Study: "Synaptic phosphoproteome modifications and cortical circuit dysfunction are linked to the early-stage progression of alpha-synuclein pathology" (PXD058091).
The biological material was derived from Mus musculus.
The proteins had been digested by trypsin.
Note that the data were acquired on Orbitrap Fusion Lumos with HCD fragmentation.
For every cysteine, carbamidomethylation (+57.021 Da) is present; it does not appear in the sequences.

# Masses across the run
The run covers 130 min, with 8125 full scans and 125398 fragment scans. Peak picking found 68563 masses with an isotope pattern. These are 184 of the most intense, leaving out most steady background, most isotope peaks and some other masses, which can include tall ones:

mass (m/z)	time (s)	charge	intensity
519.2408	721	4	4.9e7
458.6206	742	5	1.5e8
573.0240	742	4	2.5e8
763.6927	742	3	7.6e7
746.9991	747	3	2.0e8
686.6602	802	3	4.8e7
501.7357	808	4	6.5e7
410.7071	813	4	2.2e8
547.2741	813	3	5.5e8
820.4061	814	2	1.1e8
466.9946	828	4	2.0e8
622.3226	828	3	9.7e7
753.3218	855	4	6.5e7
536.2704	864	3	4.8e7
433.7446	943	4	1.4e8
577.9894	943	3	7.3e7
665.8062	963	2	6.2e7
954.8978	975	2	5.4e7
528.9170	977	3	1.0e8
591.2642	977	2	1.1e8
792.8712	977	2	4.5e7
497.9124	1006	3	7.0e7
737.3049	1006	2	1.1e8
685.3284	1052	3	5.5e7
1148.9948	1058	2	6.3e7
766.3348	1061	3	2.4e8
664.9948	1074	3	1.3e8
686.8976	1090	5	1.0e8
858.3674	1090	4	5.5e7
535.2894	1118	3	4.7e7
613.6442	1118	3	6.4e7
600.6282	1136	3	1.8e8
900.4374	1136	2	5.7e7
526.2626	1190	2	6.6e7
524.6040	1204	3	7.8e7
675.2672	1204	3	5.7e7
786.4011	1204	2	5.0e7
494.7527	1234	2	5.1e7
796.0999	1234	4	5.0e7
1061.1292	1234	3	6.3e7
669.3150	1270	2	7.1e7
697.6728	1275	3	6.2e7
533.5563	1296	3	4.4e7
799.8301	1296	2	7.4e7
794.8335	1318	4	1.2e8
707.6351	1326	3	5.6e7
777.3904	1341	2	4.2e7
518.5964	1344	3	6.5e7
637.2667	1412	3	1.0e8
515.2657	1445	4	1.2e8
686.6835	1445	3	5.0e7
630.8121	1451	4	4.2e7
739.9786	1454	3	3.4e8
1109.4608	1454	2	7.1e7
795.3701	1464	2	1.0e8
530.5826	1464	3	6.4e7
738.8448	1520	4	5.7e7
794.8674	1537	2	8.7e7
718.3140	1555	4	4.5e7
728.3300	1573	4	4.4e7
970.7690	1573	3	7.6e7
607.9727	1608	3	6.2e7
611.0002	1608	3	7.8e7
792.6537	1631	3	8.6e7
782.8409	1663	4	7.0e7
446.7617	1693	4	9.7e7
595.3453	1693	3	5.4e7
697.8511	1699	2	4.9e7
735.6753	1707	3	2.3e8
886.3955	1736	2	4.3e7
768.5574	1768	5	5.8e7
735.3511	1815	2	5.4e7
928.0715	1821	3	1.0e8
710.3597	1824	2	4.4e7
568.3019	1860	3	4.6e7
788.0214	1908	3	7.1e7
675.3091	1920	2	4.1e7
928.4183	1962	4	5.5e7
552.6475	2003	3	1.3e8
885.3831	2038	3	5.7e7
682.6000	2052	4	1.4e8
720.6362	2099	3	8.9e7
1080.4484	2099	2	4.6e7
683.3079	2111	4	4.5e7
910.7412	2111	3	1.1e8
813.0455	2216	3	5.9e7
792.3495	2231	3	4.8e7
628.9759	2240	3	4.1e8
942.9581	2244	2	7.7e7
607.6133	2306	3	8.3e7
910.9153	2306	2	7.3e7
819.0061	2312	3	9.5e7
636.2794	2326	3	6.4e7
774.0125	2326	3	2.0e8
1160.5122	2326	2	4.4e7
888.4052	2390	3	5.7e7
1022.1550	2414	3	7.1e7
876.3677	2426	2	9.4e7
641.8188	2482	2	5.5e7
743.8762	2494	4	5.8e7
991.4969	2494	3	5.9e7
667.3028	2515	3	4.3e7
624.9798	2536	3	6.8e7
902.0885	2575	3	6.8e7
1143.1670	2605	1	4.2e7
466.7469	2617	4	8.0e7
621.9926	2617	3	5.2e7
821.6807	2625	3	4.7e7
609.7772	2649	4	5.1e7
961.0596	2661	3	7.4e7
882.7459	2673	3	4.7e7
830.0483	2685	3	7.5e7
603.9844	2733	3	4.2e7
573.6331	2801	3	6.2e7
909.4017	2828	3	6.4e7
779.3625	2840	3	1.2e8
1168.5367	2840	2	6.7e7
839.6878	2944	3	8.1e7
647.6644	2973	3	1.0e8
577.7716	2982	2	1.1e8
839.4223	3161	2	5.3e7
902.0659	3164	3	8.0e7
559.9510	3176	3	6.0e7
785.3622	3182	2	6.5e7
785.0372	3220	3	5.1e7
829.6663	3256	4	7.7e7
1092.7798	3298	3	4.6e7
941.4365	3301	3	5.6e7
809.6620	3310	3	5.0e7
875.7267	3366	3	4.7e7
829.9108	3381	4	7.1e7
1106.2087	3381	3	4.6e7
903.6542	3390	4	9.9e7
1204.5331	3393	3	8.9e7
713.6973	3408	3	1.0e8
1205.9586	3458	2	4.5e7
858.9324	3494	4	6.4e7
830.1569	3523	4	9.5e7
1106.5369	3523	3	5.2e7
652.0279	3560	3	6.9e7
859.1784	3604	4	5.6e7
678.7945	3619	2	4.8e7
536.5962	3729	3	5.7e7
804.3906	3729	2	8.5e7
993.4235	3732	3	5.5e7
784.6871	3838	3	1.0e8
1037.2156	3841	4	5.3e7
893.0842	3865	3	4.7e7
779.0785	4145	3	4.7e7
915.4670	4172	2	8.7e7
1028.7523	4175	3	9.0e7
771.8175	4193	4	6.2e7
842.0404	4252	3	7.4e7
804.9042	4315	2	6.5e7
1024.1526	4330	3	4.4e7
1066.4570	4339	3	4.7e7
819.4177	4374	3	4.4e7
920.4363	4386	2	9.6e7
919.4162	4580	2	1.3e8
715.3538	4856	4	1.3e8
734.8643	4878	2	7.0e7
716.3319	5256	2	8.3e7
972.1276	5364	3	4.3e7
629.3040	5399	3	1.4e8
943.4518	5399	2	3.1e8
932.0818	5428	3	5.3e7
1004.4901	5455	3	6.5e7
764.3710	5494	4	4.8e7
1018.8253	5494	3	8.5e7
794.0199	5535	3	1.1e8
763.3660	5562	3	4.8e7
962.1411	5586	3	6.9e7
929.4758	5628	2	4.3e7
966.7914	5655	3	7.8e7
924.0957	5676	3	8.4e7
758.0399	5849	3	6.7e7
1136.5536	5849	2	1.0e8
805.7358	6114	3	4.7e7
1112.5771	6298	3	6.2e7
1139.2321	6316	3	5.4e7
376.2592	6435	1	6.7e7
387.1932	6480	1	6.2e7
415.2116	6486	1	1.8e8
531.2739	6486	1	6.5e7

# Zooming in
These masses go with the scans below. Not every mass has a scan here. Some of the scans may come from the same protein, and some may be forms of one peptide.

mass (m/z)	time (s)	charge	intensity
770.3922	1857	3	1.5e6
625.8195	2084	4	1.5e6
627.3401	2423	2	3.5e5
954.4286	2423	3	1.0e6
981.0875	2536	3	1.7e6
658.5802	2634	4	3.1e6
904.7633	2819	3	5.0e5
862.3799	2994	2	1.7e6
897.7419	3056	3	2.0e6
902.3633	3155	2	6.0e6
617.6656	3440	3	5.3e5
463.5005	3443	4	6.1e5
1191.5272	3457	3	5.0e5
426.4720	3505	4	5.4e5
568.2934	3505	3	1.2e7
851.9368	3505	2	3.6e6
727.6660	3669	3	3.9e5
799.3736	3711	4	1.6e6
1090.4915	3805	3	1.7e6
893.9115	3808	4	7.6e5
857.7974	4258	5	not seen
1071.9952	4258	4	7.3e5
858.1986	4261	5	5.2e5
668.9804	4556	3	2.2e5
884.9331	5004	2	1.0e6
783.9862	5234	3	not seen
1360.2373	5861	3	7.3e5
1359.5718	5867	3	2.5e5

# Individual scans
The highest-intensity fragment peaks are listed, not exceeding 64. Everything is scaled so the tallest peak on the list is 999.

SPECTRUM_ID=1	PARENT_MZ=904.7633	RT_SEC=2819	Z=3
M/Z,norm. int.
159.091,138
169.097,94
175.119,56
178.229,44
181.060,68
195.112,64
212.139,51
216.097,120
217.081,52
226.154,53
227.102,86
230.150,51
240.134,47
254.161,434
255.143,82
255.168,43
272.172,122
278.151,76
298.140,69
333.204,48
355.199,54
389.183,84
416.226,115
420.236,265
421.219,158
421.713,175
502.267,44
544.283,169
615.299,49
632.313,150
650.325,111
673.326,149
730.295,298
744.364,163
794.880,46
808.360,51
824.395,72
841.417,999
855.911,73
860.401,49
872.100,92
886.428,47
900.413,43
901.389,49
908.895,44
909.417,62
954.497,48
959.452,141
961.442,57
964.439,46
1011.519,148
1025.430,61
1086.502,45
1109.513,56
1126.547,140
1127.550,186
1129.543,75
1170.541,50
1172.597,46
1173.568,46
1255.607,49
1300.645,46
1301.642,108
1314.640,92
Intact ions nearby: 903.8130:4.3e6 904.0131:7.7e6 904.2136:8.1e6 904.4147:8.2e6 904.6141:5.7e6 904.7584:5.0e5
Fragment assignments: y10-H3PO4^2 at 544.283, y9-H3PO4 at 959.452, b11+i at 1301.642, y2 at 278.151, b3^2 at 195.112, b2 at 226.154, b11 at 1300.645, y16-H3PO4^2 at 900.413
Proposed peptide: KPYQLIAQDNEPEKPVADS(+79.97)ETKM with an M+1 precursor, probability 35% / KPYQLIAQDNEPEKPVADSET(+79.97)KM with an M+1 precursor, probability 10% / KPYQLIAQDN(+0.98)EPEKPVADS(+79.97)ETKM, probability 10% / TARPFGIQSPGTSQIEQS(+79.97)PMMGRR, probability 5%
From: Excitatory amino acid transporter 1 (Slc1a3, P56564), if the peptide is right

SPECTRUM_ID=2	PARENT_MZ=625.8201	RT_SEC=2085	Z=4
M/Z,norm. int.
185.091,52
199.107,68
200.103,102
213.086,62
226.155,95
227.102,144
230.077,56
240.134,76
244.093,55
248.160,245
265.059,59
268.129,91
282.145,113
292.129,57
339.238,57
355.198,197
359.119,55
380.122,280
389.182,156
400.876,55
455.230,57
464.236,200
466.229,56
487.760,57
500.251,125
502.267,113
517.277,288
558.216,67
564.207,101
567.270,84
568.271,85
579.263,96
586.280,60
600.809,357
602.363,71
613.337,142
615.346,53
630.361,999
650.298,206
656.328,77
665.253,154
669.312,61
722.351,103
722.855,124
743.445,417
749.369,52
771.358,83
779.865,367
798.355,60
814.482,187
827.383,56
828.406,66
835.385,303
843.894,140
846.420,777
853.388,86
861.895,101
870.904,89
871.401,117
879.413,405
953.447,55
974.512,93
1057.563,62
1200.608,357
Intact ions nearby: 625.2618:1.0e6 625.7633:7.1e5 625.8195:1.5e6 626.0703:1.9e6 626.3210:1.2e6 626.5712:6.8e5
Fragment assignments: b5 at 630.361, y8 at 846.420, b6 at 743.445, y16^2 at 879.413, y14^2 at 779.865, y11^2 at 600.809, y11 at 1200.608, y15-NH3^2 at 835.385, b4 at 517.277, y2 at 248.160, y6 at 650.298, y4 at 464.236, int PEK at 355.198, b7 at 814.482, int PYQ at 389.182, int EP at 227.102, b5-NH3 at 613.337, y15^2 at 843.894, b4-NH3 at 500.251, y13^2+i at 722.855, y16-NH3^2+i at 871.401, int PYQL at 502.267, y13^2 at 722.351, int AQ at 200.103, y5 at 579.263, b2 at 226.155, y9 at 974.512, y16-NH3^2 at 870.904, y14-NH3^2 at 771.358, y12-H2O^2 at 656.328, a5 at 602.363, int EP-CO at 199.107, y8-H2O at 828.406, b9 at 1057.563, y9^2 at 487.760, int YQ at 292.129, int DN at 230.077, int QD at 244.093, y11^3 at 400.876, int DNE at 359.119, int PYQLI at 615.346, y7 at 749.369
Proposed peptide: KPYQLIAQDNEPEKPVADSETK, probability 99%
From: Excitatory amino acid transporter 1 (Slc1a3, P56564)

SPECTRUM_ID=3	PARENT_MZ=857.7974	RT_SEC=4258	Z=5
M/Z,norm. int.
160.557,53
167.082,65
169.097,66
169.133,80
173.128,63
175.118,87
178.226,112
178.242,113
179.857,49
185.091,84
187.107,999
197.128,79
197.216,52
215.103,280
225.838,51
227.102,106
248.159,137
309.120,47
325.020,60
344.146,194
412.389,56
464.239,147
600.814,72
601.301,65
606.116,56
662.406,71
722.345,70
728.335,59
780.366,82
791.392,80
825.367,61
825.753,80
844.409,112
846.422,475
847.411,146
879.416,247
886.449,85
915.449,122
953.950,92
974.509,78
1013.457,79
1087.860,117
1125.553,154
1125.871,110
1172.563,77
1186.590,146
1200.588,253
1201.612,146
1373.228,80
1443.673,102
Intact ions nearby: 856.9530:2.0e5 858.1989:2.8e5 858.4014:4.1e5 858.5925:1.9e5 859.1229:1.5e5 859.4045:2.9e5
Against scan 2, the neutral mass is about 1784.70 Da heavier. Recurring here: that scan's y2, y4, y8, y9, y11, y11^2, y13^2 and y16^2.
Fragment assignments: a2 at 187.107, y8 at 846.422, b2 at 215.103, y11 at 1200.588, y16^2 at 879.416, b3 at 344.146, y4 at 464.239, y21^2 at 1186.590, y2 at 248.159, int EP at 227.102, y13 at 1443.673, int PV-CO at 169.133, y21^3 at 791.392, int PV at 197.128, y9 at 974.509, y11^2 at 600.814, y13^2 at 722.345
Proposed peptide: DVEMGNS(+79.97)VIEENEMKKPYQLIAQDNEPEKPVADSETK, probability 85%
From: Excitatory amino acid transporter 1 (Slc1a3, P56564)

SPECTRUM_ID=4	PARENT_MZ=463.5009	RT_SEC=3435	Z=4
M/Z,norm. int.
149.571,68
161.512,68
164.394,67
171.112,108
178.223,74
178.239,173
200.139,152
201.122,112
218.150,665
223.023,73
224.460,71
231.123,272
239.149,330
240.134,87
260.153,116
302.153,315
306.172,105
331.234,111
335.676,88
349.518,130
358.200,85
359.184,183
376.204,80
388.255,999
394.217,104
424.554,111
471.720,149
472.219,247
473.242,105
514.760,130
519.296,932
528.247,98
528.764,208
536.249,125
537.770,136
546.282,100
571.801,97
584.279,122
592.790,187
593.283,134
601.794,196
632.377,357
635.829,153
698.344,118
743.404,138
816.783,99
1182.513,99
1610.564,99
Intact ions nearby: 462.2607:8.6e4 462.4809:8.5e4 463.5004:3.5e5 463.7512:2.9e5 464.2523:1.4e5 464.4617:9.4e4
Fragment assignments: y4 at 388.255, y5 at 519.296, y2 at 218.150, y6 at 632.377, b2-H2O at 239.149, int LMG at 302.153, b10-NH3^2 at 601.794, b6-NH3^2 at 359.184, y2-H2O at 200.139, y7-NH3 at 743.404, b9-NH3^2 at 537.770, y5^2 at 260.153, y2-NH3 at 201.122, y3 at 331.234, int GI at 171.112, b8-NH3^2 at 473.242, b3 at 394.217, b9^2 at 546.282, b2-NH3 at 240.134, b3-H2O at 376.204
Proposed peptide: QKHPDKDLEQLMGIAK, probability 90%
From: Sodium/calcium exchanger 2 (Slc8a2, Q8K596)

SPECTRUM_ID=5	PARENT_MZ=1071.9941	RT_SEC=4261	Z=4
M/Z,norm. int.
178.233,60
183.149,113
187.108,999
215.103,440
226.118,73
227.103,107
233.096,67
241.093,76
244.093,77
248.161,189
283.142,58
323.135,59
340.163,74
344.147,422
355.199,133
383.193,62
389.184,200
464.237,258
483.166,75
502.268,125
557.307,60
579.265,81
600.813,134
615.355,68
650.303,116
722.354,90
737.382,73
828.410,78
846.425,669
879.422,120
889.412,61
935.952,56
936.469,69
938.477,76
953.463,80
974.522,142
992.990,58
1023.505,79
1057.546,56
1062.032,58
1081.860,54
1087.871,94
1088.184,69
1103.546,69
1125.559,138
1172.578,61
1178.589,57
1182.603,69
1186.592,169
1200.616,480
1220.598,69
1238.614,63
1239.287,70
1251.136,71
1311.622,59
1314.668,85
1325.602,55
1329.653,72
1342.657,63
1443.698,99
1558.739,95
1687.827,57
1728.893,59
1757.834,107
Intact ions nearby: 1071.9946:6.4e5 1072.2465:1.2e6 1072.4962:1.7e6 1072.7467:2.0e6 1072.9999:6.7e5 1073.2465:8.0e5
The same neutral mass as scan 3, in a different charge state and at about the same time. Shared peaks include scan 3's y4, y8, y9, y11^2, y13, y13^2, y16^2 and y21^2.
Fragment assignments: a2 at 187.108, y8 at 846.425, y11 at 1200.616, b2 at 215.103, b3 at 344.147, y4 at 464.237, int PYQ at 389.184, y2 at 248.161, y21^2 at 1186.592, y9 at 974.522, y11^2 at 600.813, int PEK at 355.199, int PYQL at 502.268, y16^2 at 879.422, y6 at 650.303, int EP at 227.103, y16 at 1757.834, y13 at 1443.698, y14 at 1558.739, y13^2 at 722.354, y23^2 at 1314.668, y5 at 579.265, y8-H2O at 828.410, int EN at 244.093, y12 at 1329.653, y10 at 1103.546, y11-H2O at 1182.603, int PYQLI at 615.355, int PVAD at 383.193, y17^2 at 935.952
Proposed peptide: DVEMGNS(+79.97)VIEENEMKKPYQLIAQDNEPEKPVADSETK, probability 90%
From: Excitatory amino acid transporter 1 (Slc1a3, P56564)

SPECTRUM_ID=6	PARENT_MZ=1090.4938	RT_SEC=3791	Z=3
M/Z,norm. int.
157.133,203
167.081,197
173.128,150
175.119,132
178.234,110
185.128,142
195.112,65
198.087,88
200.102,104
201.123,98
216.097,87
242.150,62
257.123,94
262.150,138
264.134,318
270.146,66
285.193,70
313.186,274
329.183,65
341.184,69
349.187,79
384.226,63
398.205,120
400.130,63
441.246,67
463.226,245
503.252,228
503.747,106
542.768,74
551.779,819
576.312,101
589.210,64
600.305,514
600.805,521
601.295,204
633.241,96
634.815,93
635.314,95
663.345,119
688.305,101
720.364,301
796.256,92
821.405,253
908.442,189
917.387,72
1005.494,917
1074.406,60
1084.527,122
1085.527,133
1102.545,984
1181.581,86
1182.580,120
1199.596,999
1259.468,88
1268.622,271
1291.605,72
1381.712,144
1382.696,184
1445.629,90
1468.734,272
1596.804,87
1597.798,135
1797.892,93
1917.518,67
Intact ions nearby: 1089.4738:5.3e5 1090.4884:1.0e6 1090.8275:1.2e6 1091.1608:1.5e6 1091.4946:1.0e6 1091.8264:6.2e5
Fragment assignments: y12 at 1199.596, y11 at 1102.545, y10 at 1005.494, y11^2 at 551.779, y12^2+i at 600.805, y12^2 at 600.305, y7 at 720.364, b3 at 313.186, y15-H3PO4 at 1468.734, y13-H3PO4 at 1268.622, y8 at 821.405, y4 at 463.226, y10^2 at 503.252, a2 at 157.133, y9 at 908.442, int SL-CO at 173.128, y14-H3PO4 at 1381.712, b2 at 185.128, y2 at 262.150, y16-H3PO4+i at 1597.798, y11-NH3 at 1085.527, y1 at 175.119, y11-H2O at 1084.527, y12-NH3 at 1182.580, y6 at 663.345, int QA at 200.102, b7 at 688.305, y5 at 576.312, int SL at 201.123, y13-H3PO4^2+i at 635.314, int QAG at 257.123, y13-H3PO4^2 at 634.815, int SQ-H2O at 198.087, int SQ at 216.097, y16-H3PO4 at 1596.804, y12-H2O at 1181.581, y11-H2O^2 at 542.768, a3 at 285.193, b5 at 441.246, int PP at 195.112, int SLQ at 329.183, b4 at 384.226, int IQ at 242.150
Proposed peptide: AIQAGCSQEEDSVSLQSLS(+79.97)PPPSTGSLSNSR, probability 99%
From: Disks large-associated protein 4 (Dlgap4, B1AZP2)

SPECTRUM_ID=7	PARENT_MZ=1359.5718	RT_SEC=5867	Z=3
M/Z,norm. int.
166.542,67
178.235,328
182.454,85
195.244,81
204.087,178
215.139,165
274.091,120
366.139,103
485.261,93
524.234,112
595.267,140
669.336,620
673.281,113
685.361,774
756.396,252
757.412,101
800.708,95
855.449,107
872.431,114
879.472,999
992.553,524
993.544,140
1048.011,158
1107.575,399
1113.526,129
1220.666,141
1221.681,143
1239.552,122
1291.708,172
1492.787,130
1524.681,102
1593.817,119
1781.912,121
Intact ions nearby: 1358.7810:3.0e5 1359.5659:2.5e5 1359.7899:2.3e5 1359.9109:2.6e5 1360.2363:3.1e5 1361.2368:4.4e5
Fragment assignments: y7 at 879.472, y5 at 669.336, y8 at 992.553, y9 at 1107.575, y11 at 1291.708, y10 at 1220.666
Proposed peptide: EADLS(+79.97)DQYEAACESACSEAESTTAEALDLPLPSYFR, probability 20% / EADLSDQYEAACESACSEAESTT(+79.97)AEALDLPLPSYFR, probability 10% / EADLSDQY(+79.97)EAACESACSEAESTTAEALDLPLPSYFR, probability 10% / EADLSDQYEAACESACSEAES(+79.97)TTAEALDLPLPSYFR, probability 5%
The doubt is over which residue is modified.
From: Disks large-associated protein 4 (Dlgap4, B1AZP2), if the peptide is right

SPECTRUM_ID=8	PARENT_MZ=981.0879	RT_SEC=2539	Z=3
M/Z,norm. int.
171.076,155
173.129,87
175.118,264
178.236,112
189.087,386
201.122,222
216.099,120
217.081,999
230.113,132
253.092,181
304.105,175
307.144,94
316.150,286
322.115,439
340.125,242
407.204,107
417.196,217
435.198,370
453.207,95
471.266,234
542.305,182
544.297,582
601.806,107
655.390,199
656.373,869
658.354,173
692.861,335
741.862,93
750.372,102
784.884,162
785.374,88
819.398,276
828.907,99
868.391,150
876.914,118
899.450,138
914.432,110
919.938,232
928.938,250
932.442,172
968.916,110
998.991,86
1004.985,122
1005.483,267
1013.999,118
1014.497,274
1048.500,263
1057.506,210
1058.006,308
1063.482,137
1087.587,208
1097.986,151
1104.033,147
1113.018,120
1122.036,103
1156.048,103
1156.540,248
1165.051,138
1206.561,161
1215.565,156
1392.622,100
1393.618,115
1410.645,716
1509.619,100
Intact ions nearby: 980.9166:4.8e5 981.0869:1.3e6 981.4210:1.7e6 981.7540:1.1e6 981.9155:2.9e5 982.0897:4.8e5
Fragment assignments: b2 at 217.081, y6 at 656.373, y10^2 at 544.297, a2 at 189.087, y13-H3PO4^2 at 692.861, b3 at 316.150, y1 at 175.118, b4 at 417.196, y10 at 1087.587, y12^2 at 658.354, y20-NH3^2 at 1063.482, y11^2 at 601.806, y14-H3PO4^2 at 750.372
Proposed peptide: SEVTSQS(+79.97)GLSNSSDS(+79.97)LDSSTRPPSVTR, probability 25% / SEVTS(+79.97)QSGLSNSSDS(+79.97)LDSSTRPPSVTR, probability 20% / SEVTSQSGLS(+79.97)NSSDS(+79.97)LDSSTRPPSVTR, probability 15% / SEVTSQSGLSNSS(+79.97)DS(+79.97)LDSSTRPPSVTR, probability 15%
The doubt is over which residue is modified.
From: Disks large-associated protein 4 (Dlgap4, B1AZP2), if the peptide is right

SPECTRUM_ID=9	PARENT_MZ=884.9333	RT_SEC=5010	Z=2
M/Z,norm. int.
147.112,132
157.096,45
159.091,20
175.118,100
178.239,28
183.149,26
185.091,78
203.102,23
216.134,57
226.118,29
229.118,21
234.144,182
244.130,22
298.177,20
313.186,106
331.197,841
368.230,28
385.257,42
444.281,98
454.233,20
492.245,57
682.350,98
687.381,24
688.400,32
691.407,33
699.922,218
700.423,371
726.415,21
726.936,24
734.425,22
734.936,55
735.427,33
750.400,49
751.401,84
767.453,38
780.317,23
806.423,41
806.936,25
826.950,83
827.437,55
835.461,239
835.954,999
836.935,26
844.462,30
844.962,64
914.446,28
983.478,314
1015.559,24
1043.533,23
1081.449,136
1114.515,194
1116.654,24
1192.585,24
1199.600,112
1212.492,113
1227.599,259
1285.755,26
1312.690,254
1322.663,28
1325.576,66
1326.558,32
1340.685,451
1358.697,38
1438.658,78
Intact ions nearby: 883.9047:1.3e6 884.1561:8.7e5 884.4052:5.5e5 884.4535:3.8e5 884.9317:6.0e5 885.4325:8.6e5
Fragment assignments: y3 at 331.197, b12-H3PO4 at 1340.685, b9-H3PO4 at 983.478, b11-H3PO4 at 1227.599, b10-H3PO4 at 1114.515, y2 at 234.144, b9 at 1081.449, y1 at 147.112, b10 at 1212.492, y3-H2O at 313.186, y4 at 444.281, b6-H3PO4 at 682.350, int PS at 185.091, b12 at 1438.658, b11 at 1325.576, b9-H3PO4^2 at 492.245, y2-H2O at 216.134, int PS-CO at 157.096, y6 at 688.400, y12^2 at 687.381, b6 at 780.317, int LD at 229.118, int LPS at 298.177, b4-H3PO4 at 454.233
Proposed peptide: S(+79.97)LDRLDSVDMLLPSK, probability 98%
From: Disks large-associated protein 4 (Dlgap4, B1AZP2)

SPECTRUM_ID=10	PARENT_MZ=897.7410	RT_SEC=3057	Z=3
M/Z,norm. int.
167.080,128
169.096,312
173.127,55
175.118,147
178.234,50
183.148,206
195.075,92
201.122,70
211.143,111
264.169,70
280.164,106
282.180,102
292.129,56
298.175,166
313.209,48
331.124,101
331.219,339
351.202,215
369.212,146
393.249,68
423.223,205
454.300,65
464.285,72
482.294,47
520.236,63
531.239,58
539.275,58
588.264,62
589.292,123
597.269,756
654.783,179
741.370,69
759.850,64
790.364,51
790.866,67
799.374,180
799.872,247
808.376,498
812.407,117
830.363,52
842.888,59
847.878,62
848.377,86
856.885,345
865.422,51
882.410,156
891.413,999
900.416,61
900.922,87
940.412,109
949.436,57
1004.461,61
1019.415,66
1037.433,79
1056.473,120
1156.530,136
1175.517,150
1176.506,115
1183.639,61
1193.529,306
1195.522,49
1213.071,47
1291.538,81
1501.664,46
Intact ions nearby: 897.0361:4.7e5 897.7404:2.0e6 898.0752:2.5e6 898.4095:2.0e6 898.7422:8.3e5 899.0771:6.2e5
Fragment assignments: precursor-H2O^3 at 891.413, y2 at 331.219, b2 at 169.096, b4-H2O at 351.202, int PIS at 298.175, y11-H3PO4 at 1175.517, y1 at 175.118, b4 at 369.212, b8 at 812.407, int PIS-H2O at 280.164, b3 at 282.180, int SQD at 331.124, b5-H2O at 464.285, b3-H2O at 264.169, a5 at 454.300, y11-H3PO4^2 at 588.264, y2-H2O at 313.209, b5 at 482.294
Proposed peptide: APISLSQDPSPPLNGS(+79.97)TTSCGPDRR with an M+1 precursor, probability 90%
From: Microtubule-associated protein 1A (Map1a, Q9QYR6)

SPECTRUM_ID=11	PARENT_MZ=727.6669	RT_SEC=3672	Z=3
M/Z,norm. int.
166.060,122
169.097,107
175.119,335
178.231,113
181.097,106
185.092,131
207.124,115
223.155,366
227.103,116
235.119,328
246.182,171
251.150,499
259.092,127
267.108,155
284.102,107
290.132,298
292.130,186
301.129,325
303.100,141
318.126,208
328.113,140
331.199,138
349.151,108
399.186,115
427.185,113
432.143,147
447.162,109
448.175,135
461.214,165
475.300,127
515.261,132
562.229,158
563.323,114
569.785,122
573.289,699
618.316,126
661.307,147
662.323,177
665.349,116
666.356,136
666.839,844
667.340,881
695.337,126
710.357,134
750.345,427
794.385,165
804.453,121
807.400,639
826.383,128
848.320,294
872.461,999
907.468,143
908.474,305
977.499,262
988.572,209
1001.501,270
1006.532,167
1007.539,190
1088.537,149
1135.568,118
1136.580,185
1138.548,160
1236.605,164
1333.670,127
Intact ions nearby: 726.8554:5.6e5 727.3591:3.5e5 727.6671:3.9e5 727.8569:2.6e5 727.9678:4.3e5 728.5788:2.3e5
Fragment assignments: y8 at 872.461, y12^2+i at 667.340, y12^2 at 666.839, b2 at 251.150, b7-H3PO4 at 750.345, a2 at 223.155, y1 at 175.119, b7 at 848.320, y9 at 1001.501, y6 at 662.323, int PPHE at 461.214, y10 at 1138.548, y5 at 515.261, y11^2 at 618.316, y10^2 at 569.785
Proposed peptide: HLS(+79.97)DSLDPPHEPLFAGPDR with an M+1 precursor, probability 55% / HLSDS(+79.97)LDPPHEPLFAGPDR with an M+1 precursor, probability 40%
The doubt is over which residue is modified.
From: Disks large-associated protein 4 (Dlgap4, B1AZP2)

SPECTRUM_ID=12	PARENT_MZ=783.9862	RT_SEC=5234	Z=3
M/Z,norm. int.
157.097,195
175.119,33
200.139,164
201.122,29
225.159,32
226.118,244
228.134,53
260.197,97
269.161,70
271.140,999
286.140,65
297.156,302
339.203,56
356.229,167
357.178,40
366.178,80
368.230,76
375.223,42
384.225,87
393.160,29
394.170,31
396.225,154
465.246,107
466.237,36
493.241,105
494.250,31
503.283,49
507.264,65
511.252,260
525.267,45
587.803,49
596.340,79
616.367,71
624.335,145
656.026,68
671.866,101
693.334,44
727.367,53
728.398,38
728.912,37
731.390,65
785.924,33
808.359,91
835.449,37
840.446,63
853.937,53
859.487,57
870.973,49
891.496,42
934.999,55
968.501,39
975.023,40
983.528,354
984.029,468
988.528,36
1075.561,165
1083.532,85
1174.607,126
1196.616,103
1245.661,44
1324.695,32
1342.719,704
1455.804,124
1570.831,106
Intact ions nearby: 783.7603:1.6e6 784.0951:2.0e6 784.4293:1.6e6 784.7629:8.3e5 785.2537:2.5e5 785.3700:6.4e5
Fragment assignments: b3-H3PO4 at 297.156, y8 at 808.359, y5 at 507.264, y7 at 693.334, y1 at 175.119
Proposed peptide: S(+79.97)NISGWWSSDDNLDGEGGAFR, probability 80%
From: Disks large-associated protein 4 (Dlgap4, B1AZP2), if the peptide is right

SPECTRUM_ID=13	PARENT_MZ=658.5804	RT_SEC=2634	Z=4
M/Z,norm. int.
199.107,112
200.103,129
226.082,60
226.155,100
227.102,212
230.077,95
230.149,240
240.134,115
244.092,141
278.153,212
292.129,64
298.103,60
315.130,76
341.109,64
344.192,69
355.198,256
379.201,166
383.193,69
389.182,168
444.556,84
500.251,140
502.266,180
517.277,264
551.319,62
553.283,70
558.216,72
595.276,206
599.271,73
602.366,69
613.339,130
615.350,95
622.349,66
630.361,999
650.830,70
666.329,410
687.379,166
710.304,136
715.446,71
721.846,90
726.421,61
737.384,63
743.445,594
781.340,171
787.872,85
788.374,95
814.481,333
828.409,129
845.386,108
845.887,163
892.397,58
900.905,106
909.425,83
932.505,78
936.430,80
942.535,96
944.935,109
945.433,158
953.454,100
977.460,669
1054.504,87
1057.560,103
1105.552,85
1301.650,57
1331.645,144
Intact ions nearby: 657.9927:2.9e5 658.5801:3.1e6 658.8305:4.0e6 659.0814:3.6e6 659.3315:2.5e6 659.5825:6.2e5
Compared with scan 2, this peptide measures about 131.04 Da heavier. Recurring here: that scan's b2, b4, b5, b6, b7 and b9. Shifted by that mass: scan 2's y2 to 379.201 (y3 here), y4 to 595.276 (y5 here), y5 to 710.304 (y6 here), y6 to 781.340 (y7 here), y8 to 977.460 (y9 here).
Fragment assignments: b5 at 630.361, y9 at 977.460, b6 at 743.445, y12^2 at 666.329, b7 at 814.481, b4 at 517.277, int PEK at 355.198, int TK at 230.149, int EP at 227.102, y2 at 278.153, y5 at 595.276, int PYQL at 502.266, y7 at 781.340, int PYQ at 389.182, y3 at 379.201, y15^2+i at 845.887, y17^2+i at 945.433, y12 at 1331.645, int QD at 244.092, b4-NH3 at 500.251, y6 at 710.304, b5-NH3 at 613.339, int AQ at 200.103, int EP-CO at 199.107, y17^2 at 944.935, y15^2 at 845.386, y16-NH3^2 at 900.905, b9 at 1057.560, b2 at 226.155, b8 at 942.535, int DN at 230.077, int PYQLI at 615.350, y14^2+i at 788.374, y13-H2O^2 at 721.846, y10 at 1105.552, y14^2 at 787.872, y12^3 at 444.556, int AQD at 315.130, int PVADSE at 599.271, a6 at 715.446, b11^2 at 650.830, y10^2 at 553.283, int PVAD at 383.193, a5 at 602.366, int YQ at 292.129, int PEKPV at 551.319, b6-NH3 at 726.421
Proposed peptide: KPYQLIAQDNEPEKPVADSETKM, probability 99%
From: Excitatory amino acid transporter 1 (Slc1a3, P56564)

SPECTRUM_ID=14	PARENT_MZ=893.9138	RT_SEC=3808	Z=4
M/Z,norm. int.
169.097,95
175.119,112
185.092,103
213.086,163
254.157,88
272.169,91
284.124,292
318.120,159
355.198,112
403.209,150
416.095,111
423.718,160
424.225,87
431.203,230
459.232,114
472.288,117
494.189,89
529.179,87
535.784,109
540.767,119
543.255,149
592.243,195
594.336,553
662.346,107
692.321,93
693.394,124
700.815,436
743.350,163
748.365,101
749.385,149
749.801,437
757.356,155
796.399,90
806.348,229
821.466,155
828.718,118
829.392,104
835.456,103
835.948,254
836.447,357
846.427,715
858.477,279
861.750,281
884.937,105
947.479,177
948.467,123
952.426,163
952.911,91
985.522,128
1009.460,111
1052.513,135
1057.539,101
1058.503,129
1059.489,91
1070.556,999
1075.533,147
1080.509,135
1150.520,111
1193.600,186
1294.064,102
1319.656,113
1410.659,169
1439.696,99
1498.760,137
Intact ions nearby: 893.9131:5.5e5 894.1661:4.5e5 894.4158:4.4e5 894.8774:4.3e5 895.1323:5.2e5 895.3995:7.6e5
Fragment assignments: y8 at 846.427, int PAD at 284.124, y9 at 947.479, b18-H3PO4^2 at 952.426, y8^2 at 423.718, y7 at 749.385, y10 at 1075.533, y10-NH3 at 1058.503, y1 at 175.119, b22-H3PO4^2 at 1150.520, y6 at 662.346, y8-NH3 at 829.392, y10-H2O at 1057.539, y14-H2O at 1439.696, b2 at 254.157
Proposed peptide: RPPGVHN(+0.98)S(+79.97)AYIGCPSDPDLPADVQTPSSTELGR with an M+1 precursor, probability 70% / RPPGVHNSAY(+79.97)IGCPSDPDLPADVQTPSSTELGR with an M+2 precursor, probability 10% / RPPGVHNS(+79.97)AYIGCPSDPDLPADVQTPSSTELGR with an M+2 precursor, probability 5%
From: UPF0606 protein KIAA1549 (Kiaa1549, Q68FD9)

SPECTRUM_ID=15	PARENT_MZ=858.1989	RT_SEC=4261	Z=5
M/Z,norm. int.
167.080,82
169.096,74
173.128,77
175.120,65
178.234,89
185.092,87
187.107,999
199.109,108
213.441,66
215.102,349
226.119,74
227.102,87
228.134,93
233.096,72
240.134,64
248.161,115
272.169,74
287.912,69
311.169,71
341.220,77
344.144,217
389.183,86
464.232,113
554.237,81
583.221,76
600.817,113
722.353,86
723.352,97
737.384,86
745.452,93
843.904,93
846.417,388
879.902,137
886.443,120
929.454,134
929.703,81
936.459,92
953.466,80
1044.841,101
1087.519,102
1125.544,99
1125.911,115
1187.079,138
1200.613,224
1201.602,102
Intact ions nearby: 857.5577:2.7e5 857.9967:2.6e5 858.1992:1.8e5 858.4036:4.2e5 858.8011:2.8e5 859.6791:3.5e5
Fragment assignments: a2 at 187.107, y8 at 846.417, b2 at 215.102, y11 at 1200.613, b3 at 344.144, y21^2 at 1187.079, y16^2 at 879.902, y2 at 248.161, y4 at 464.232, y11^2 at 600.817, int EP-CO at 199.109, y27^3 at 1044.841, y29^3 at 1125.544, y17^2 at 936.459, int EP at 227.102, int EMK at 389.183
Proposed peptide: DVEMGNS(+79.97)VIEENEMKKPYQLIAQDN(+0.98)EPEKPVADSETK with an M+1 precursor, probability 40% / DVEMGNS(+79.97)VIEENEMKKPYQLIAQ(+0.98)DNEPEKPVADSETK with an M+1 precursor, probability 40%
From: Excitatory amino acid transporter 1 (Slc1a3, P56564), if the peptide is right

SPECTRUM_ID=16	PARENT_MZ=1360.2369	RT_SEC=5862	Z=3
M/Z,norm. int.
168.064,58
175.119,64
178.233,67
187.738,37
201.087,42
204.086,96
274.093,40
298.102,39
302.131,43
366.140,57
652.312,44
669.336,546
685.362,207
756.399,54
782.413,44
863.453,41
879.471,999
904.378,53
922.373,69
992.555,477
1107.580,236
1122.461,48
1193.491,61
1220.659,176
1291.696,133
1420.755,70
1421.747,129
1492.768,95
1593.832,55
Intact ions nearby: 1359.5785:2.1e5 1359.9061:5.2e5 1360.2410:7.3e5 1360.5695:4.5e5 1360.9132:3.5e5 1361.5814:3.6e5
Fragment assignments: y7 at 879.471, y5 at 669.336, y8 at 992.555, y9 at 1107.580, y10 at 1220.659, y11 at 1291.696, y12+i at 1421.747, y12 at 1420.755, b8 at 922.373, y1 at 175.119, b11 at 1193.491, b8-H2O at 904.378, b10 at 1122.461, y5-NH3 at 652.312, y6 at 782.413, int TAE at 302.131, b2 at 201.087, b3-H2O at 298.102
Proposed peptide: EADLSDQYEAACESACSEAES(+79.97)TTAEALDLPLPSYFR with an M+2 precursor, probability 20% / EADLSDQYEAACESACS(+79.97)EAESTTAEALDLPLPSYFR with an M+2 precursor, probability 20% / EADLSDQYEAACES(+79.97)ACSEAESTTAEALDLPLPSYFR with an M+2 precursor, probability 20% / EADLSDQYEAACESACSEAEST(+79.97)TAEALDLPLPSYFR with an M+2 precursor, probability 15%
The doubt is over which residue is modified.
From: Disks large-associated protein 4 (Dlgap4, B1AZP2), if the peptide is right

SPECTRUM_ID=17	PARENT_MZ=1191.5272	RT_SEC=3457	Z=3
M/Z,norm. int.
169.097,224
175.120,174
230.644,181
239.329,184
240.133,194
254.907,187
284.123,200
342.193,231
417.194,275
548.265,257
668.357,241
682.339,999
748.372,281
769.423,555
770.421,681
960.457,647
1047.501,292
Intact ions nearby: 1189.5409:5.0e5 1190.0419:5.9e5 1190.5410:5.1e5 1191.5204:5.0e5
Fragment assignments: y9 at 960.457, y7 at 748.372, int SLSE at 417.194, y5 at 548.265, b3 at 284.123
Proposed peptide: DPAPPSPTSTS(+79.97)PAVQPGEEAQGDDLSPDSLSEQGK with an M+1 precursor, probability 25% / DPAPPS(+79.97)PTSTSPAVQPGEEAQGDDLSPDSLSEQGK with an M+1 precursor, probability 20% / DPAPPSPTS(+79.97)TSPAVQPGEEAQGDDLSPDSLSEQGK with an M+1 precursor, probability 5%
The doubt is over which residue is modified.
From: MICAL-like protein 1 (Micall1, Q8BGT6), if the peptide is right

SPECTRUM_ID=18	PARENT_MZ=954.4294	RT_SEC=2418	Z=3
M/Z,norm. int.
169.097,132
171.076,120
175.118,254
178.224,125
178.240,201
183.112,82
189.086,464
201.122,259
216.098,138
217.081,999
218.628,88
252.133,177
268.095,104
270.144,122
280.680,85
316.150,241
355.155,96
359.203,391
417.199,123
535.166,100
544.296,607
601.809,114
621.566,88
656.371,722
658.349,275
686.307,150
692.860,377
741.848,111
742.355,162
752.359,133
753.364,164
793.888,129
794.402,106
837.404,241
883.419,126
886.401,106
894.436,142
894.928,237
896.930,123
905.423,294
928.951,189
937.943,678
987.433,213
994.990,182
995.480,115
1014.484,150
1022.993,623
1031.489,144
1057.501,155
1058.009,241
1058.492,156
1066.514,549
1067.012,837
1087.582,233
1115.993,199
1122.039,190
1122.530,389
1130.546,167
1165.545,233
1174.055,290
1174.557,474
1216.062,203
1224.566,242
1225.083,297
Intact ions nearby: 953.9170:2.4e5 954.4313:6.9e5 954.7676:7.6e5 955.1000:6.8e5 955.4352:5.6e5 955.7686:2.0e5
Fragment assignments: b2 at 217.081, y21-H3PO4^2+i at 1067.012, y6 at 656.371, y18-H3PO4^2 at 937.943, y20-H3PO4^2 at 1022.993, y10^2 at 544.296, y21-H3PO4^2 at 1066.514, y23-H3PO4^2+i at 1174.557, a2 at 189.086, y13-H3PO4^2 at 692.860, y23-H3PO4^2 at 1174.055, y12^2 at 658.349, int VT at 201.122, y1 at 175.118, b3 at 316.150, y16-H3PO4^2 at 837.404, y10 at 1087.582, y22-H3PO4^2 at 1130.546, y13^2+i at 742.355, y17-H3PO4^2 at 894.436, int SQ at 216.098, y15-H3PO4^2 at 793.888, b4 at 417.199, y11^2 at 601.809, y13^2 at 741.848, y16^2 at 886.401, int VT-H2O at 183.112
Proposed peptide: SEVTSQSGLSNSSDS(+79.97)LDSSTRPPSVTR, probability 98%
From: Disks large-associated protein 4 (Dlgap4, B1AZP2)

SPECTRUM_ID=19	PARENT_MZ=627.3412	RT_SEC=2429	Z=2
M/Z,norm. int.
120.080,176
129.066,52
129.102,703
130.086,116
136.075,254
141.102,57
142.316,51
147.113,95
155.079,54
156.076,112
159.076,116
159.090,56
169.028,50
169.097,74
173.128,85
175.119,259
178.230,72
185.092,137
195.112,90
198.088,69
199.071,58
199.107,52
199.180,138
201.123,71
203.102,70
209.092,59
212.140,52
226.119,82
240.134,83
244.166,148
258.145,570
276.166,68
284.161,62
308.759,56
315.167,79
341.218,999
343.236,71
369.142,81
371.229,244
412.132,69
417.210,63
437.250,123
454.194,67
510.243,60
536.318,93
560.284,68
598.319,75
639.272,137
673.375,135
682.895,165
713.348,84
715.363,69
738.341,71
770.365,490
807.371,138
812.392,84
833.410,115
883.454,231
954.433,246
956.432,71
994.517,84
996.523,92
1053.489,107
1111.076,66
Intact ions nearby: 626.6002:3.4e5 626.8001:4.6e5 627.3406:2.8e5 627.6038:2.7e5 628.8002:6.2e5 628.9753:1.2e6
Fragment assignments: y3 at 341.218, y1-H2O at 129.102, b3 at 258.145, y8 at 770.365, b4 at 371.229, y9 at 883.454, y2 at 244.166, y1-NH3 at 130.086, y1 at 147.113, y7 at 713.348, b3-H2O at 240.134, a4 at 343.236
Proposed peptide: SGIIIGAEGDPPK, probability 99%
From: Sodium/calcium exchanger 2 (Slc8a2, Q8K596)

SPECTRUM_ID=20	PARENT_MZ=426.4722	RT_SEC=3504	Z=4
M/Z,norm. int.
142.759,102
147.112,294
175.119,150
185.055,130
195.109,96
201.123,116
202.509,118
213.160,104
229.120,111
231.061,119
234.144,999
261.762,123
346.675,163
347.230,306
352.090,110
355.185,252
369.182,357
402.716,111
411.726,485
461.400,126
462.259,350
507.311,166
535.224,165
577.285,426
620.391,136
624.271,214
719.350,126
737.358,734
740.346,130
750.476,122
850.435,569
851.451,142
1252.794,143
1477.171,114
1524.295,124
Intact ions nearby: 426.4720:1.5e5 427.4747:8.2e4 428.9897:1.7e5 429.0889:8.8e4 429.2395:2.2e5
Fragment assignments: y2 at 234.144, b7 at 737.358, b8 at 850.435, y5 at 577.285, b7^2 at 369.182, y4 at 462.259, y3 at 347.230, y1 at 147.112, b6 at 624.271, b5-H2O at 535.224, y6 at 740.346, b7-H2O at 719.350, b2 at 231.061, int LS at 201.123, int DL at 229.120
Proposed peptide: DN(+0.98)GKHALIIYDDLSK, probability 95%
From: ATP synthase F(1) complex subunit alpha, mitochondrial (Atp5f1a, Q03265)

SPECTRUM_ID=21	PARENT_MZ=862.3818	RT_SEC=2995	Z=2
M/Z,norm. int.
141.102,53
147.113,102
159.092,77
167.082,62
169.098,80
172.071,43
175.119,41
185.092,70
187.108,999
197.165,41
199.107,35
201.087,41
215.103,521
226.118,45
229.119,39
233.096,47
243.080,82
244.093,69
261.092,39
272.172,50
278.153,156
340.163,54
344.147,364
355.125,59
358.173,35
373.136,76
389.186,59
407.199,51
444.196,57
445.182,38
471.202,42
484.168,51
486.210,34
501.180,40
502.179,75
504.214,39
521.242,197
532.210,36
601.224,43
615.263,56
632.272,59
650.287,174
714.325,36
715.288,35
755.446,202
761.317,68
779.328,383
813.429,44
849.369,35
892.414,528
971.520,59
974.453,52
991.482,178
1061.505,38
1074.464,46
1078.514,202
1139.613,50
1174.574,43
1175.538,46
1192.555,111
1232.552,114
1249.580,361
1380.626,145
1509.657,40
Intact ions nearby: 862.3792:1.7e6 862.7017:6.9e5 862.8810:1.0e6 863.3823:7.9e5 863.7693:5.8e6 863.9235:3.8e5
Fragment assignments: a2 at 187.108, y7 at 892.414, b2 at 215.103, y6 at 779.328, b3 at 344.147, y11 at 1249.580, y9 at 1078.514, y4 at 521.242, y8 at 991.482, y5 at 650.287, y2 at 278.153, y12 at 1380.626, y11-NH3 at 1232.552, y10 at 1192.555, y1 at 147.113, int EM-H2O at 243.080, int EEN at 373.136, int EENE at 502.179, int EN at 244.093, y6-H2O at 761.317, y3-H2O at 389.186, y5-H2O at 632.272, int EEN-H2O at 355.125, y8-NH3 at 974.453, y3 at 407.199, int EM-CO at 233.096, y10-NH3 at 1175.538, int GN at 172.071, y13 at 1509.657, int VE at 229.119, int EM at 261.092, y4-NH3 at 504.214, b5 at 532.210, int GNSV at 358.173
Proposed peptide: DVEMGNSVIEENEMK, probability 99%
From: Excitatory amino acid transporter 1 (Slc1a3, P56564)

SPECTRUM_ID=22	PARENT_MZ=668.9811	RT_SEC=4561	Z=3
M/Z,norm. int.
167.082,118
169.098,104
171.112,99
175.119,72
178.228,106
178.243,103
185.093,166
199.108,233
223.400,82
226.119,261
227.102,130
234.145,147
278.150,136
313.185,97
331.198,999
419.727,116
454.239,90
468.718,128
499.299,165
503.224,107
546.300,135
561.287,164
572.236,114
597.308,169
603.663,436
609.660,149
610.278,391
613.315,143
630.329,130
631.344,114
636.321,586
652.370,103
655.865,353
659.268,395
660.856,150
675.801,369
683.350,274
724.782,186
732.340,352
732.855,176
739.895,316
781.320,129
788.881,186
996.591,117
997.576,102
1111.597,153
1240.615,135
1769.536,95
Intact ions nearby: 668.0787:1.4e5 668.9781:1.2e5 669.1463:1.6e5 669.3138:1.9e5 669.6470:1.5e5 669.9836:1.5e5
Fragment assignments: y3 at 331.198, precursor-H3PO4^3 at 636.321, b10^2 at 659.268, b10-H3PO4^2 at 610.278, b11-H3PO4^2 at 675.801, b12-H3PO4^2 at 732.340, b13-H3PO4^2 at 788.881, b11^2 at 724.782, int PS at 185.093, y2 at 234.145, b12^2 at 781.320, b7^2 at 468.718, int PS-H2O at 167.082, b7-H3PO4^2 at 419.727, b8-H3PO4^2 at 503.224, y3-H2O at 313.185, b4-H3PO4 at 454.239
Proposed peptide: RS(+79.97)LDRLDS(+79.97)VDMLLPSK, probability 99%
From: Disks large-associated protein 4 (Dlgap4, B1AZP2)

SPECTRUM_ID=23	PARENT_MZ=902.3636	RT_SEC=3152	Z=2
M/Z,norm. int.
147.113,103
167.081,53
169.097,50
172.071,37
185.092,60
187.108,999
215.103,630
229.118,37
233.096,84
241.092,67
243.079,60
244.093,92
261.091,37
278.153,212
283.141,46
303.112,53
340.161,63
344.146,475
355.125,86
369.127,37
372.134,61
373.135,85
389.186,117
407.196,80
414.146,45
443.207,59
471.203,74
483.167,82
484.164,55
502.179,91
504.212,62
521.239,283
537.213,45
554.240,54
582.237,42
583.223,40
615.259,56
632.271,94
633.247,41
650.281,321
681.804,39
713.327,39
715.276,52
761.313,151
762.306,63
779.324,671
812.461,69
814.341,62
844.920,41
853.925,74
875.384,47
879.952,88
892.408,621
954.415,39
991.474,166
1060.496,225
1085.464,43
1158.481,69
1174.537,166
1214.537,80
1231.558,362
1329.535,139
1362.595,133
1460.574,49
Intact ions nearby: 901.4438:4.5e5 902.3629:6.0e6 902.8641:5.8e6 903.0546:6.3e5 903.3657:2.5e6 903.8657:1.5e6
Against scan 21, this peptide measures about 79.96 Da heavier. Shared peaks include scan 21's y1, y2, y3, y4, y5, y6, y7 and y8. Moved by the same mass: that scan's y9 to 1158.481, y11 to 1329.535, y12 to 1460.574.
Fragment assignments: a2 at 187.108, y6 at 779.324, b2 at 215.103, y7 at 892.408, b3 at 344.146, y11-H3PO4 at 1231.558, y5 at 650.281, y4 at 521.239, y9-H3PO4 at 1060.496, y2 at 278.153, y10-H3PO4 at 1174.537, y8 at 991.474, y6-H2O at 761.313, y11 at 1329.535, y12-H3PO4 at 1362.595, y3-H2O at 389.186, y1 at 147.113, y5-H2O at 632.271, int EN at 244.093, int EENE at 502.179, int EEN-H2O at 355.125, int EEN at 373.135, int EM-CO at 233.096, y3 at 407.196, y9 at 1158.481, b8-H3PO4 at 814.341, y4-NH3 at 504.212, int EM-H2O at 243.079, int MGN at 303.112, b7-H3PO4 at 715.276, y12 at 1460.574, y7-NH3 at 875.384, y12-H3PO4^2 at 681.804, int EM at 261.091, int VE at 229.118, int GN at 172.071
Proposed peptide: DVEMGNS(+79.97)VIEENEMK, probability 99%
From: Excitatory amino acid transporter 1 (Slc1a3, P56564)

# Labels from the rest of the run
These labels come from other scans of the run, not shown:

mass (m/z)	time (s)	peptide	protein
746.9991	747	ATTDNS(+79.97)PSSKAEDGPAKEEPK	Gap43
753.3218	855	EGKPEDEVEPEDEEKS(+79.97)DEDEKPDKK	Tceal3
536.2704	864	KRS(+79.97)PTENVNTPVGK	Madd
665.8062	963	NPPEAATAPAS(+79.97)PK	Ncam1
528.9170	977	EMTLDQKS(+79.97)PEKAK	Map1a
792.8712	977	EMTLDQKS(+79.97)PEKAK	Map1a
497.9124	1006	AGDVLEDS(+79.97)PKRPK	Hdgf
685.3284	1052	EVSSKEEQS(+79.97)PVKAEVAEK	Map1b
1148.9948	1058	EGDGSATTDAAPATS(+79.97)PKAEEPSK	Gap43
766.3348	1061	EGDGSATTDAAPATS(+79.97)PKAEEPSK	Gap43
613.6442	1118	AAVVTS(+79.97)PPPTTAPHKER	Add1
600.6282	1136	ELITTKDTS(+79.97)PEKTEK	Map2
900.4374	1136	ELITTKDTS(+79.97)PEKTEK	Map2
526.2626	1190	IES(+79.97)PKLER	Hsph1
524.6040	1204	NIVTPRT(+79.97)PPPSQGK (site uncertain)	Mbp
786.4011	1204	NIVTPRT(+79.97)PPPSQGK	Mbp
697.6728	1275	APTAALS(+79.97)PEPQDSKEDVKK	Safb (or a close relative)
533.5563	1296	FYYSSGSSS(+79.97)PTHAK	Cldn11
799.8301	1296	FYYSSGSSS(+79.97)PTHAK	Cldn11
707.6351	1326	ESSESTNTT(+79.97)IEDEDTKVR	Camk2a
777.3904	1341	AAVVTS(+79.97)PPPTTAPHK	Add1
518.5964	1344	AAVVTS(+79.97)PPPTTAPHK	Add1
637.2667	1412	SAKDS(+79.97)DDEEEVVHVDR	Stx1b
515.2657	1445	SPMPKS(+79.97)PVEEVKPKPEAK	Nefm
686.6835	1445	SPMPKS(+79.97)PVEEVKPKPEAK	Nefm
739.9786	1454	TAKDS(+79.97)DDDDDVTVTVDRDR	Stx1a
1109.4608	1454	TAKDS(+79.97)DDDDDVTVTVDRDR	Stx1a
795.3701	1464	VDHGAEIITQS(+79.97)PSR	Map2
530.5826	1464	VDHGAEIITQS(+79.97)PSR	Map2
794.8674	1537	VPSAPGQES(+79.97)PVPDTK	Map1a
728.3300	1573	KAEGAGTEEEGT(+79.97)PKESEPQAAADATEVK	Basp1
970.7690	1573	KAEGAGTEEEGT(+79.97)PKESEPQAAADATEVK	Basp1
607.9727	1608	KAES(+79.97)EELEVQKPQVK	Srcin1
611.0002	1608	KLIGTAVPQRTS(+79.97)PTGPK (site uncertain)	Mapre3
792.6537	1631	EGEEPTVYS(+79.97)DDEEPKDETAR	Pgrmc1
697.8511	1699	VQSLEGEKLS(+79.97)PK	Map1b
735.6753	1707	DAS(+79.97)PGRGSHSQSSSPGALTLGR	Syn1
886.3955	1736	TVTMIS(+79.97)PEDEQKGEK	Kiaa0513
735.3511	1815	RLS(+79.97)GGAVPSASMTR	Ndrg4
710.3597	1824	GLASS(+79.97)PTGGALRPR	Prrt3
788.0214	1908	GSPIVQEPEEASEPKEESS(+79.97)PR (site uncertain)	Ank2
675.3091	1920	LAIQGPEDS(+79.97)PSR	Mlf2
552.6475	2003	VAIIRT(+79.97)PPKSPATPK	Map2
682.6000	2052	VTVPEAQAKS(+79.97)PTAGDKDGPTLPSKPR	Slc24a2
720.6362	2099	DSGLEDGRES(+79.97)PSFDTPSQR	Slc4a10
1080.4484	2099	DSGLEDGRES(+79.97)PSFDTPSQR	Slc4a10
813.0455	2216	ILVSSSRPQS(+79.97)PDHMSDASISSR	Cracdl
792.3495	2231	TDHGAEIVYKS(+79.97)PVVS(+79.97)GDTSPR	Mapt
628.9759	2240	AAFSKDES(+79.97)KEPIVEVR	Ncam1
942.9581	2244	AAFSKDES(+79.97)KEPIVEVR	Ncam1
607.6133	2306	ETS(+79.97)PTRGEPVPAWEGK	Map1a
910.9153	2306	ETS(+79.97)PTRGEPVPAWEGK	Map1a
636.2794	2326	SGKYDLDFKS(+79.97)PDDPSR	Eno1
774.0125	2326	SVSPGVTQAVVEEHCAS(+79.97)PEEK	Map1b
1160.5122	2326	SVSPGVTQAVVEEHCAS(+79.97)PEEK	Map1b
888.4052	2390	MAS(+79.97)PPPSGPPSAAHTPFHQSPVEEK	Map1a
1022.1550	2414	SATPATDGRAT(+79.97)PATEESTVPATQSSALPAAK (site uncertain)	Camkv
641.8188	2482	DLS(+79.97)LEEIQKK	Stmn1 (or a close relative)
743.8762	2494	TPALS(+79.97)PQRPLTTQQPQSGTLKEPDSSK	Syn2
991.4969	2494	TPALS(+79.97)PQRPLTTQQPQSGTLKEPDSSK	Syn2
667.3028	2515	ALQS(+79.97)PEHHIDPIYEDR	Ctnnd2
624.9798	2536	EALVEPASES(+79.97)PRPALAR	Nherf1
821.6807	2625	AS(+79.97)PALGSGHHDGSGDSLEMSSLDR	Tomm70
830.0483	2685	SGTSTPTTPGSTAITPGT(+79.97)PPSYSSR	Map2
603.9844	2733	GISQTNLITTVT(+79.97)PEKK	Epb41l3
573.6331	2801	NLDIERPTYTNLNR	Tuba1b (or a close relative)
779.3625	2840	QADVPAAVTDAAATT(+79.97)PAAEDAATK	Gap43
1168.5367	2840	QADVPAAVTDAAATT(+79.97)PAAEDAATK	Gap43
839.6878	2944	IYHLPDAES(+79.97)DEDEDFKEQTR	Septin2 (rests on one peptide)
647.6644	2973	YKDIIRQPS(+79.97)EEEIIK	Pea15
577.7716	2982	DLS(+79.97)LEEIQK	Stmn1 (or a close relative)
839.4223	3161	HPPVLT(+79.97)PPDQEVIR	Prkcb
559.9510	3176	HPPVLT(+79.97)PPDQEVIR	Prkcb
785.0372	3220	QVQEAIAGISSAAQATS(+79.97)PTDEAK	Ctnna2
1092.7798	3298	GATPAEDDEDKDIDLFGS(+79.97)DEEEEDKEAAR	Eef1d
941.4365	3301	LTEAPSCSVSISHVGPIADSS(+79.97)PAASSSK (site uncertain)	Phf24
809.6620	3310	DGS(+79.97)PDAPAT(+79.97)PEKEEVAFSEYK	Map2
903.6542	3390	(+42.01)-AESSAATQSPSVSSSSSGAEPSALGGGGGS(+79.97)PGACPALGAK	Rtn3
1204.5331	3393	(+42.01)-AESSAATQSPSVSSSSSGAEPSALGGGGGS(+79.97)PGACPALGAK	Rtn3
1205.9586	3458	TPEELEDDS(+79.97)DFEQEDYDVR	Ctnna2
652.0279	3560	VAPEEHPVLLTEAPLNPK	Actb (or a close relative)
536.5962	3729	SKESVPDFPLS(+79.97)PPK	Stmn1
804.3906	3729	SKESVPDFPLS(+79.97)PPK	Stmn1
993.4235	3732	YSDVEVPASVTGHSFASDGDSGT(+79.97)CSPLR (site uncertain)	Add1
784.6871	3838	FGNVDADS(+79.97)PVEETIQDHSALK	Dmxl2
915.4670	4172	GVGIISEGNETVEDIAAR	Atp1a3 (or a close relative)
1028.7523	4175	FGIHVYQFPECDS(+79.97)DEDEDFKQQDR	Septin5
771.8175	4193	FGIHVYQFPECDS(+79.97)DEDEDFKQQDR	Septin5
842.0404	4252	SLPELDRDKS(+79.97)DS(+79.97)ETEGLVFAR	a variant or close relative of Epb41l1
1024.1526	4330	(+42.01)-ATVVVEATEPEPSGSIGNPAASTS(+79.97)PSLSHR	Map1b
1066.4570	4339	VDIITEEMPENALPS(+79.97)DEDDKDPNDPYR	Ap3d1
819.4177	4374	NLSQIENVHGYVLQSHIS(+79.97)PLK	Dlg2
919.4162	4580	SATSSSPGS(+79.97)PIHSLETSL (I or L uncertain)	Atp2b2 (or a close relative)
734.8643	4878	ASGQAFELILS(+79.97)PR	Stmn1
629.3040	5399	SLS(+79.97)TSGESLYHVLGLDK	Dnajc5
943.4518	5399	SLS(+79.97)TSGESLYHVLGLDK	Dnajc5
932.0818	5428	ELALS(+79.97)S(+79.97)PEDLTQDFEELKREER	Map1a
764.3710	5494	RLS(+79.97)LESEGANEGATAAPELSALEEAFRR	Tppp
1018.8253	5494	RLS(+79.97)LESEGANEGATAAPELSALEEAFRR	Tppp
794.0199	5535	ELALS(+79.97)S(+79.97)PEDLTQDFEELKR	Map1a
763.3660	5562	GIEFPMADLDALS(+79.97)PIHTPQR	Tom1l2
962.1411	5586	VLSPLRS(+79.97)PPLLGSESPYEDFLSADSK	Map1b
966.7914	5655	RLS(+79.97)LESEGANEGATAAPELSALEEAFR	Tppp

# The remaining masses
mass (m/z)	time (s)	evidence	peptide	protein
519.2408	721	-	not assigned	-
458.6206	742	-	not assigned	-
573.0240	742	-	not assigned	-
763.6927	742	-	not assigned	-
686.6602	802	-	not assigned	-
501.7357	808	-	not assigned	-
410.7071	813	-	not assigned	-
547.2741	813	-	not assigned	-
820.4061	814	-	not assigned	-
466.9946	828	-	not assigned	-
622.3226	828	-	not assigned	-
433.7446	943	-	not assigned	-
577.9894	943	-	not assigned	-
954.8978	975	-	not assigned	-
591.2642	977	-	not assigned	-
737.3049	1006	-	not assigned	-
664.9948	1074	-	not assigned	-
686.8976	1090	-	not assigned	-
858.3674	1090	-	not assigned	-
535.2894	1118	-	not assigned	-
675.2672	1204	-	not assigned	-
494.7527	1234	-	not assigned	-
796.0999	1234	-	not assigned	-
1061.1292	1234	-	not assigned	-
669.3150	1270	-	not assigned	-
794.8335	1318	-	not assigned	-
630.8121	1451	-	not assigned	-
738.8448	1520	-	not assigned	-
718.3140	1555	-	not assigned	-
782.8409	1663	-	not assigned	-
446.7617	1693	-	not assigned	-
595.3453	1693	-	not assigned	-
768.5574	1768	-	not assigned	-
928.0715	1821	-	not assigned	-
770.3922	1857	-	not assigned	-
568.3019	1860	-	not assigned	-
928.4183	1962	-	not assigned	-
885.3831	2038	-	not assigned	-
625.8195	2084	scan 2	KPYQLIAQDNEPEKPVADSETK	Slc1a3
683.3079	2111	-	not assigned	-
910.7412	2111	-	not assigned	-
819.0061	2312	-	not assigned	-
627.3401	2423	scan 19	SGIIIGAEGDPPK	Slc8a2
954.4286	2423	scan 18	SEVTSQSGLSNSSDS(+79.97)LDSSTRPPSVTR	Dlgap4
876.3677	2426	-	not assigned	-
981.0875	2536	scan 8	SEVTSQS(+79.97)GLSNSSDS(+79.97)LDSSTRPPSVTR (only a guess)	Dlgap4, if the peptide is right
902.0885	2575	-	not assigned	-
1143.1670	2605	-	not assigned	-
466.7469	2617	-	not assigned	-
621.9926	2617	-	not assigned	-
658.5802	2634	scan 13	KPYQLIAQDNEPEKPVADSETKM	Slc1a3
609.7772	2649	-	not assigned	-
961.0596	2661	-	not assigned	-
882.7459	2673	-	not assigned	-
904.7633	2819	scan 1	KPYQLIAQDNEPEKPVADS(+79.97)ETKM with an M+1 precursor (only a guess)	Slc1a3, if the peptide is right
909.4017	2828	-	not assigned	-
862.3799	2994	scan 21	DVEMGNSVIEENEMK	Slc1a3
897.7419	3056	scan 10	APISLSQDPSPPLNGS(+79.97)TTSCGPDRR with an M+1 precursor	Map1a
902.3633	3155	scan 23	DVEMGNS(+79.97)VIEENEMK	Slc1a3
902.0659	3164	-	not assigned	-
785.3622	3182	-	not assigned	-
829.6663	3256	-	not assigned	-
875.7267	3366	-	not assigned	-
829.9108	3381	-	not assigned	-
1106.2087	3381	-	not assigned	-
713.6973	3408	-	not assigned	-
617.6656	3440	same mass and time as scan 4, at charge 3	QKHPDKDLEQLMGIAK	Slc8a2
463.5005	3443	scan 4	QKHPDKDLEQLMGIAK	Slc8a2
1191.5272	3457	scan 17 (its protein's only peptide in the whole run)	DPAPPSPTSTS(+79.97)PAVQPGEEAQGDDLSPDSLSEQGK with an M+1 precursor (only a guess)	Micall1, if the peptide is right (rests on one peptide)
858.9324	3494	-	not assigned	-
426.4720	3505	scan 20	DN(+0.98)GKHALIIYDDLSK	Atp5f1a
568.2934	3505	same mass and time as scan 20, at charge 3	DN(+0.98)GKHALIIYDDLSK	Atp5f1a
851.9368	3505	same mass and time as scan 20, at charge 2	DN(+0.98)GKHALIIYDDLSK	Atp5f1a
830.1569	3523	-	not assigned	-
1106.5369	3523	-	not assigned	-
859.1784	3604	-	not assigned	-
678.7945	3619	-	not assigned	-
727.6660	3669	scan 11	HLS(+79.97)DSLDPPHEPLFAGPDR with an M+1 precursor (site uncertain)	Dlgap4
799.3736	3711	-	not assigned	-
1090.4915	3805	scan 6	AIQAGCSQEEDSVSLQSLS(+79.97)PPPSTGSLSNSR	Dlgap4
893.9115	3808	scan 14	RPPGVHN(+0.98)S(+79.97)AYIGCPSDPDLPADVQTPSSTELGR with an M+1 precursor (modification uncertain)	Kiaa1549
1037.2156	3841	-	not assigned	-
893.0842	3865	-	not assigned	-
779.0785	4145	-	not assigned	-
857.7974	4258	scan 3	DVEMGNS(+79.97)VIEENEMKKPYQLIAQDNEPEKPVADSETK	Slc1a3
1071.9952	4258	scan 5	DVEMGNS(+79.97)VIEENEMKKPYQLIAQDNEPEKPVADSETK	Slc1a3
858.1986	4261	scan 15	DVEMGNS(+79.97)VIEENEMKKPYQLIAQDN(+0.98)EPEKPVADSETK with an M+1 precursor (only a guess)	Slc1a3, if the peptide is right
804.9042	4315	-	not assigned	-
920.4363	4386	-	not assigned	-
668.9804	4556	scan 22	RS(+79.97)LDRLDS(+79.97)VDMLLPSK	Dlgap4
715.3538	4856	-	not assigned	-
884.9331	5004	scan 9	S(+79.97)LDRLDSVDMLLPSK	Dlgap4
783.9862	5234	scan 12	S(+79.97)NISGWWSSDDNLDGEGGAFR (uncertain)	Dlgap4, if the peptide is right
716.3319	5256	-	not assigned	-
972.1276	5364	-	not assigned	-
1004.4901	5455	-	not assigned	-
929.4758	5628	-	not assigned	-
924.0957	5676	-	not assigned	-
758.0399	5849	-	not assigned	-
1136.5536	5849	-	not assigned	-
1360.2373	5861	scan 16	EADLSDQYEAACESACSEAES(+79.97)TTAEALDLPLPSYFR with an M+2 precursor (only a guess)	Dlgap4, if the peptide is right
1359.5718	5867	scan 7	EADLS(+79.97)DQYEAACESACSEAESTTAEALDLPLPSYFR (only a guess)	Dlgap4, if the peptide is right
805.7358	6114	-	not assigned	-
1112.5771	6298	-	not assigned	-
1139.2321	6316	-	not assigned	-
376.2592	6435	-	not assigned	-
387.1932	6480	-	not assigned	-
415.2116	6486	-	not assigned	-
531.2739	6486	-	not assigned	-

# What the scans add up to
- Scans 2, 3, 5, 13, 21 and 23: 4 peptides of Excitatory amino acid transporter 1 (Slc1a3, P56564). These scans cover residues 506-543 of its 543 residues. Scans 1 and 15 may belong here too.
- Scans 4 and 19: 2 peptides of Sodium/calcium exchanger 2 (Slc8a2, Q8K596). These scans cover residues 266-278 and 324-339 of its 921 residues.
- Scans 6, 9, 11, 18 and 22: 5 peptides of Disks large-associated protein 4 (Dlgap4, B1AZP2). These scans cover residues 11-29, 414-429, 516-546 and 597-623 of its 992 residues. Scans 7, 8, 12 and 16 may belong here too.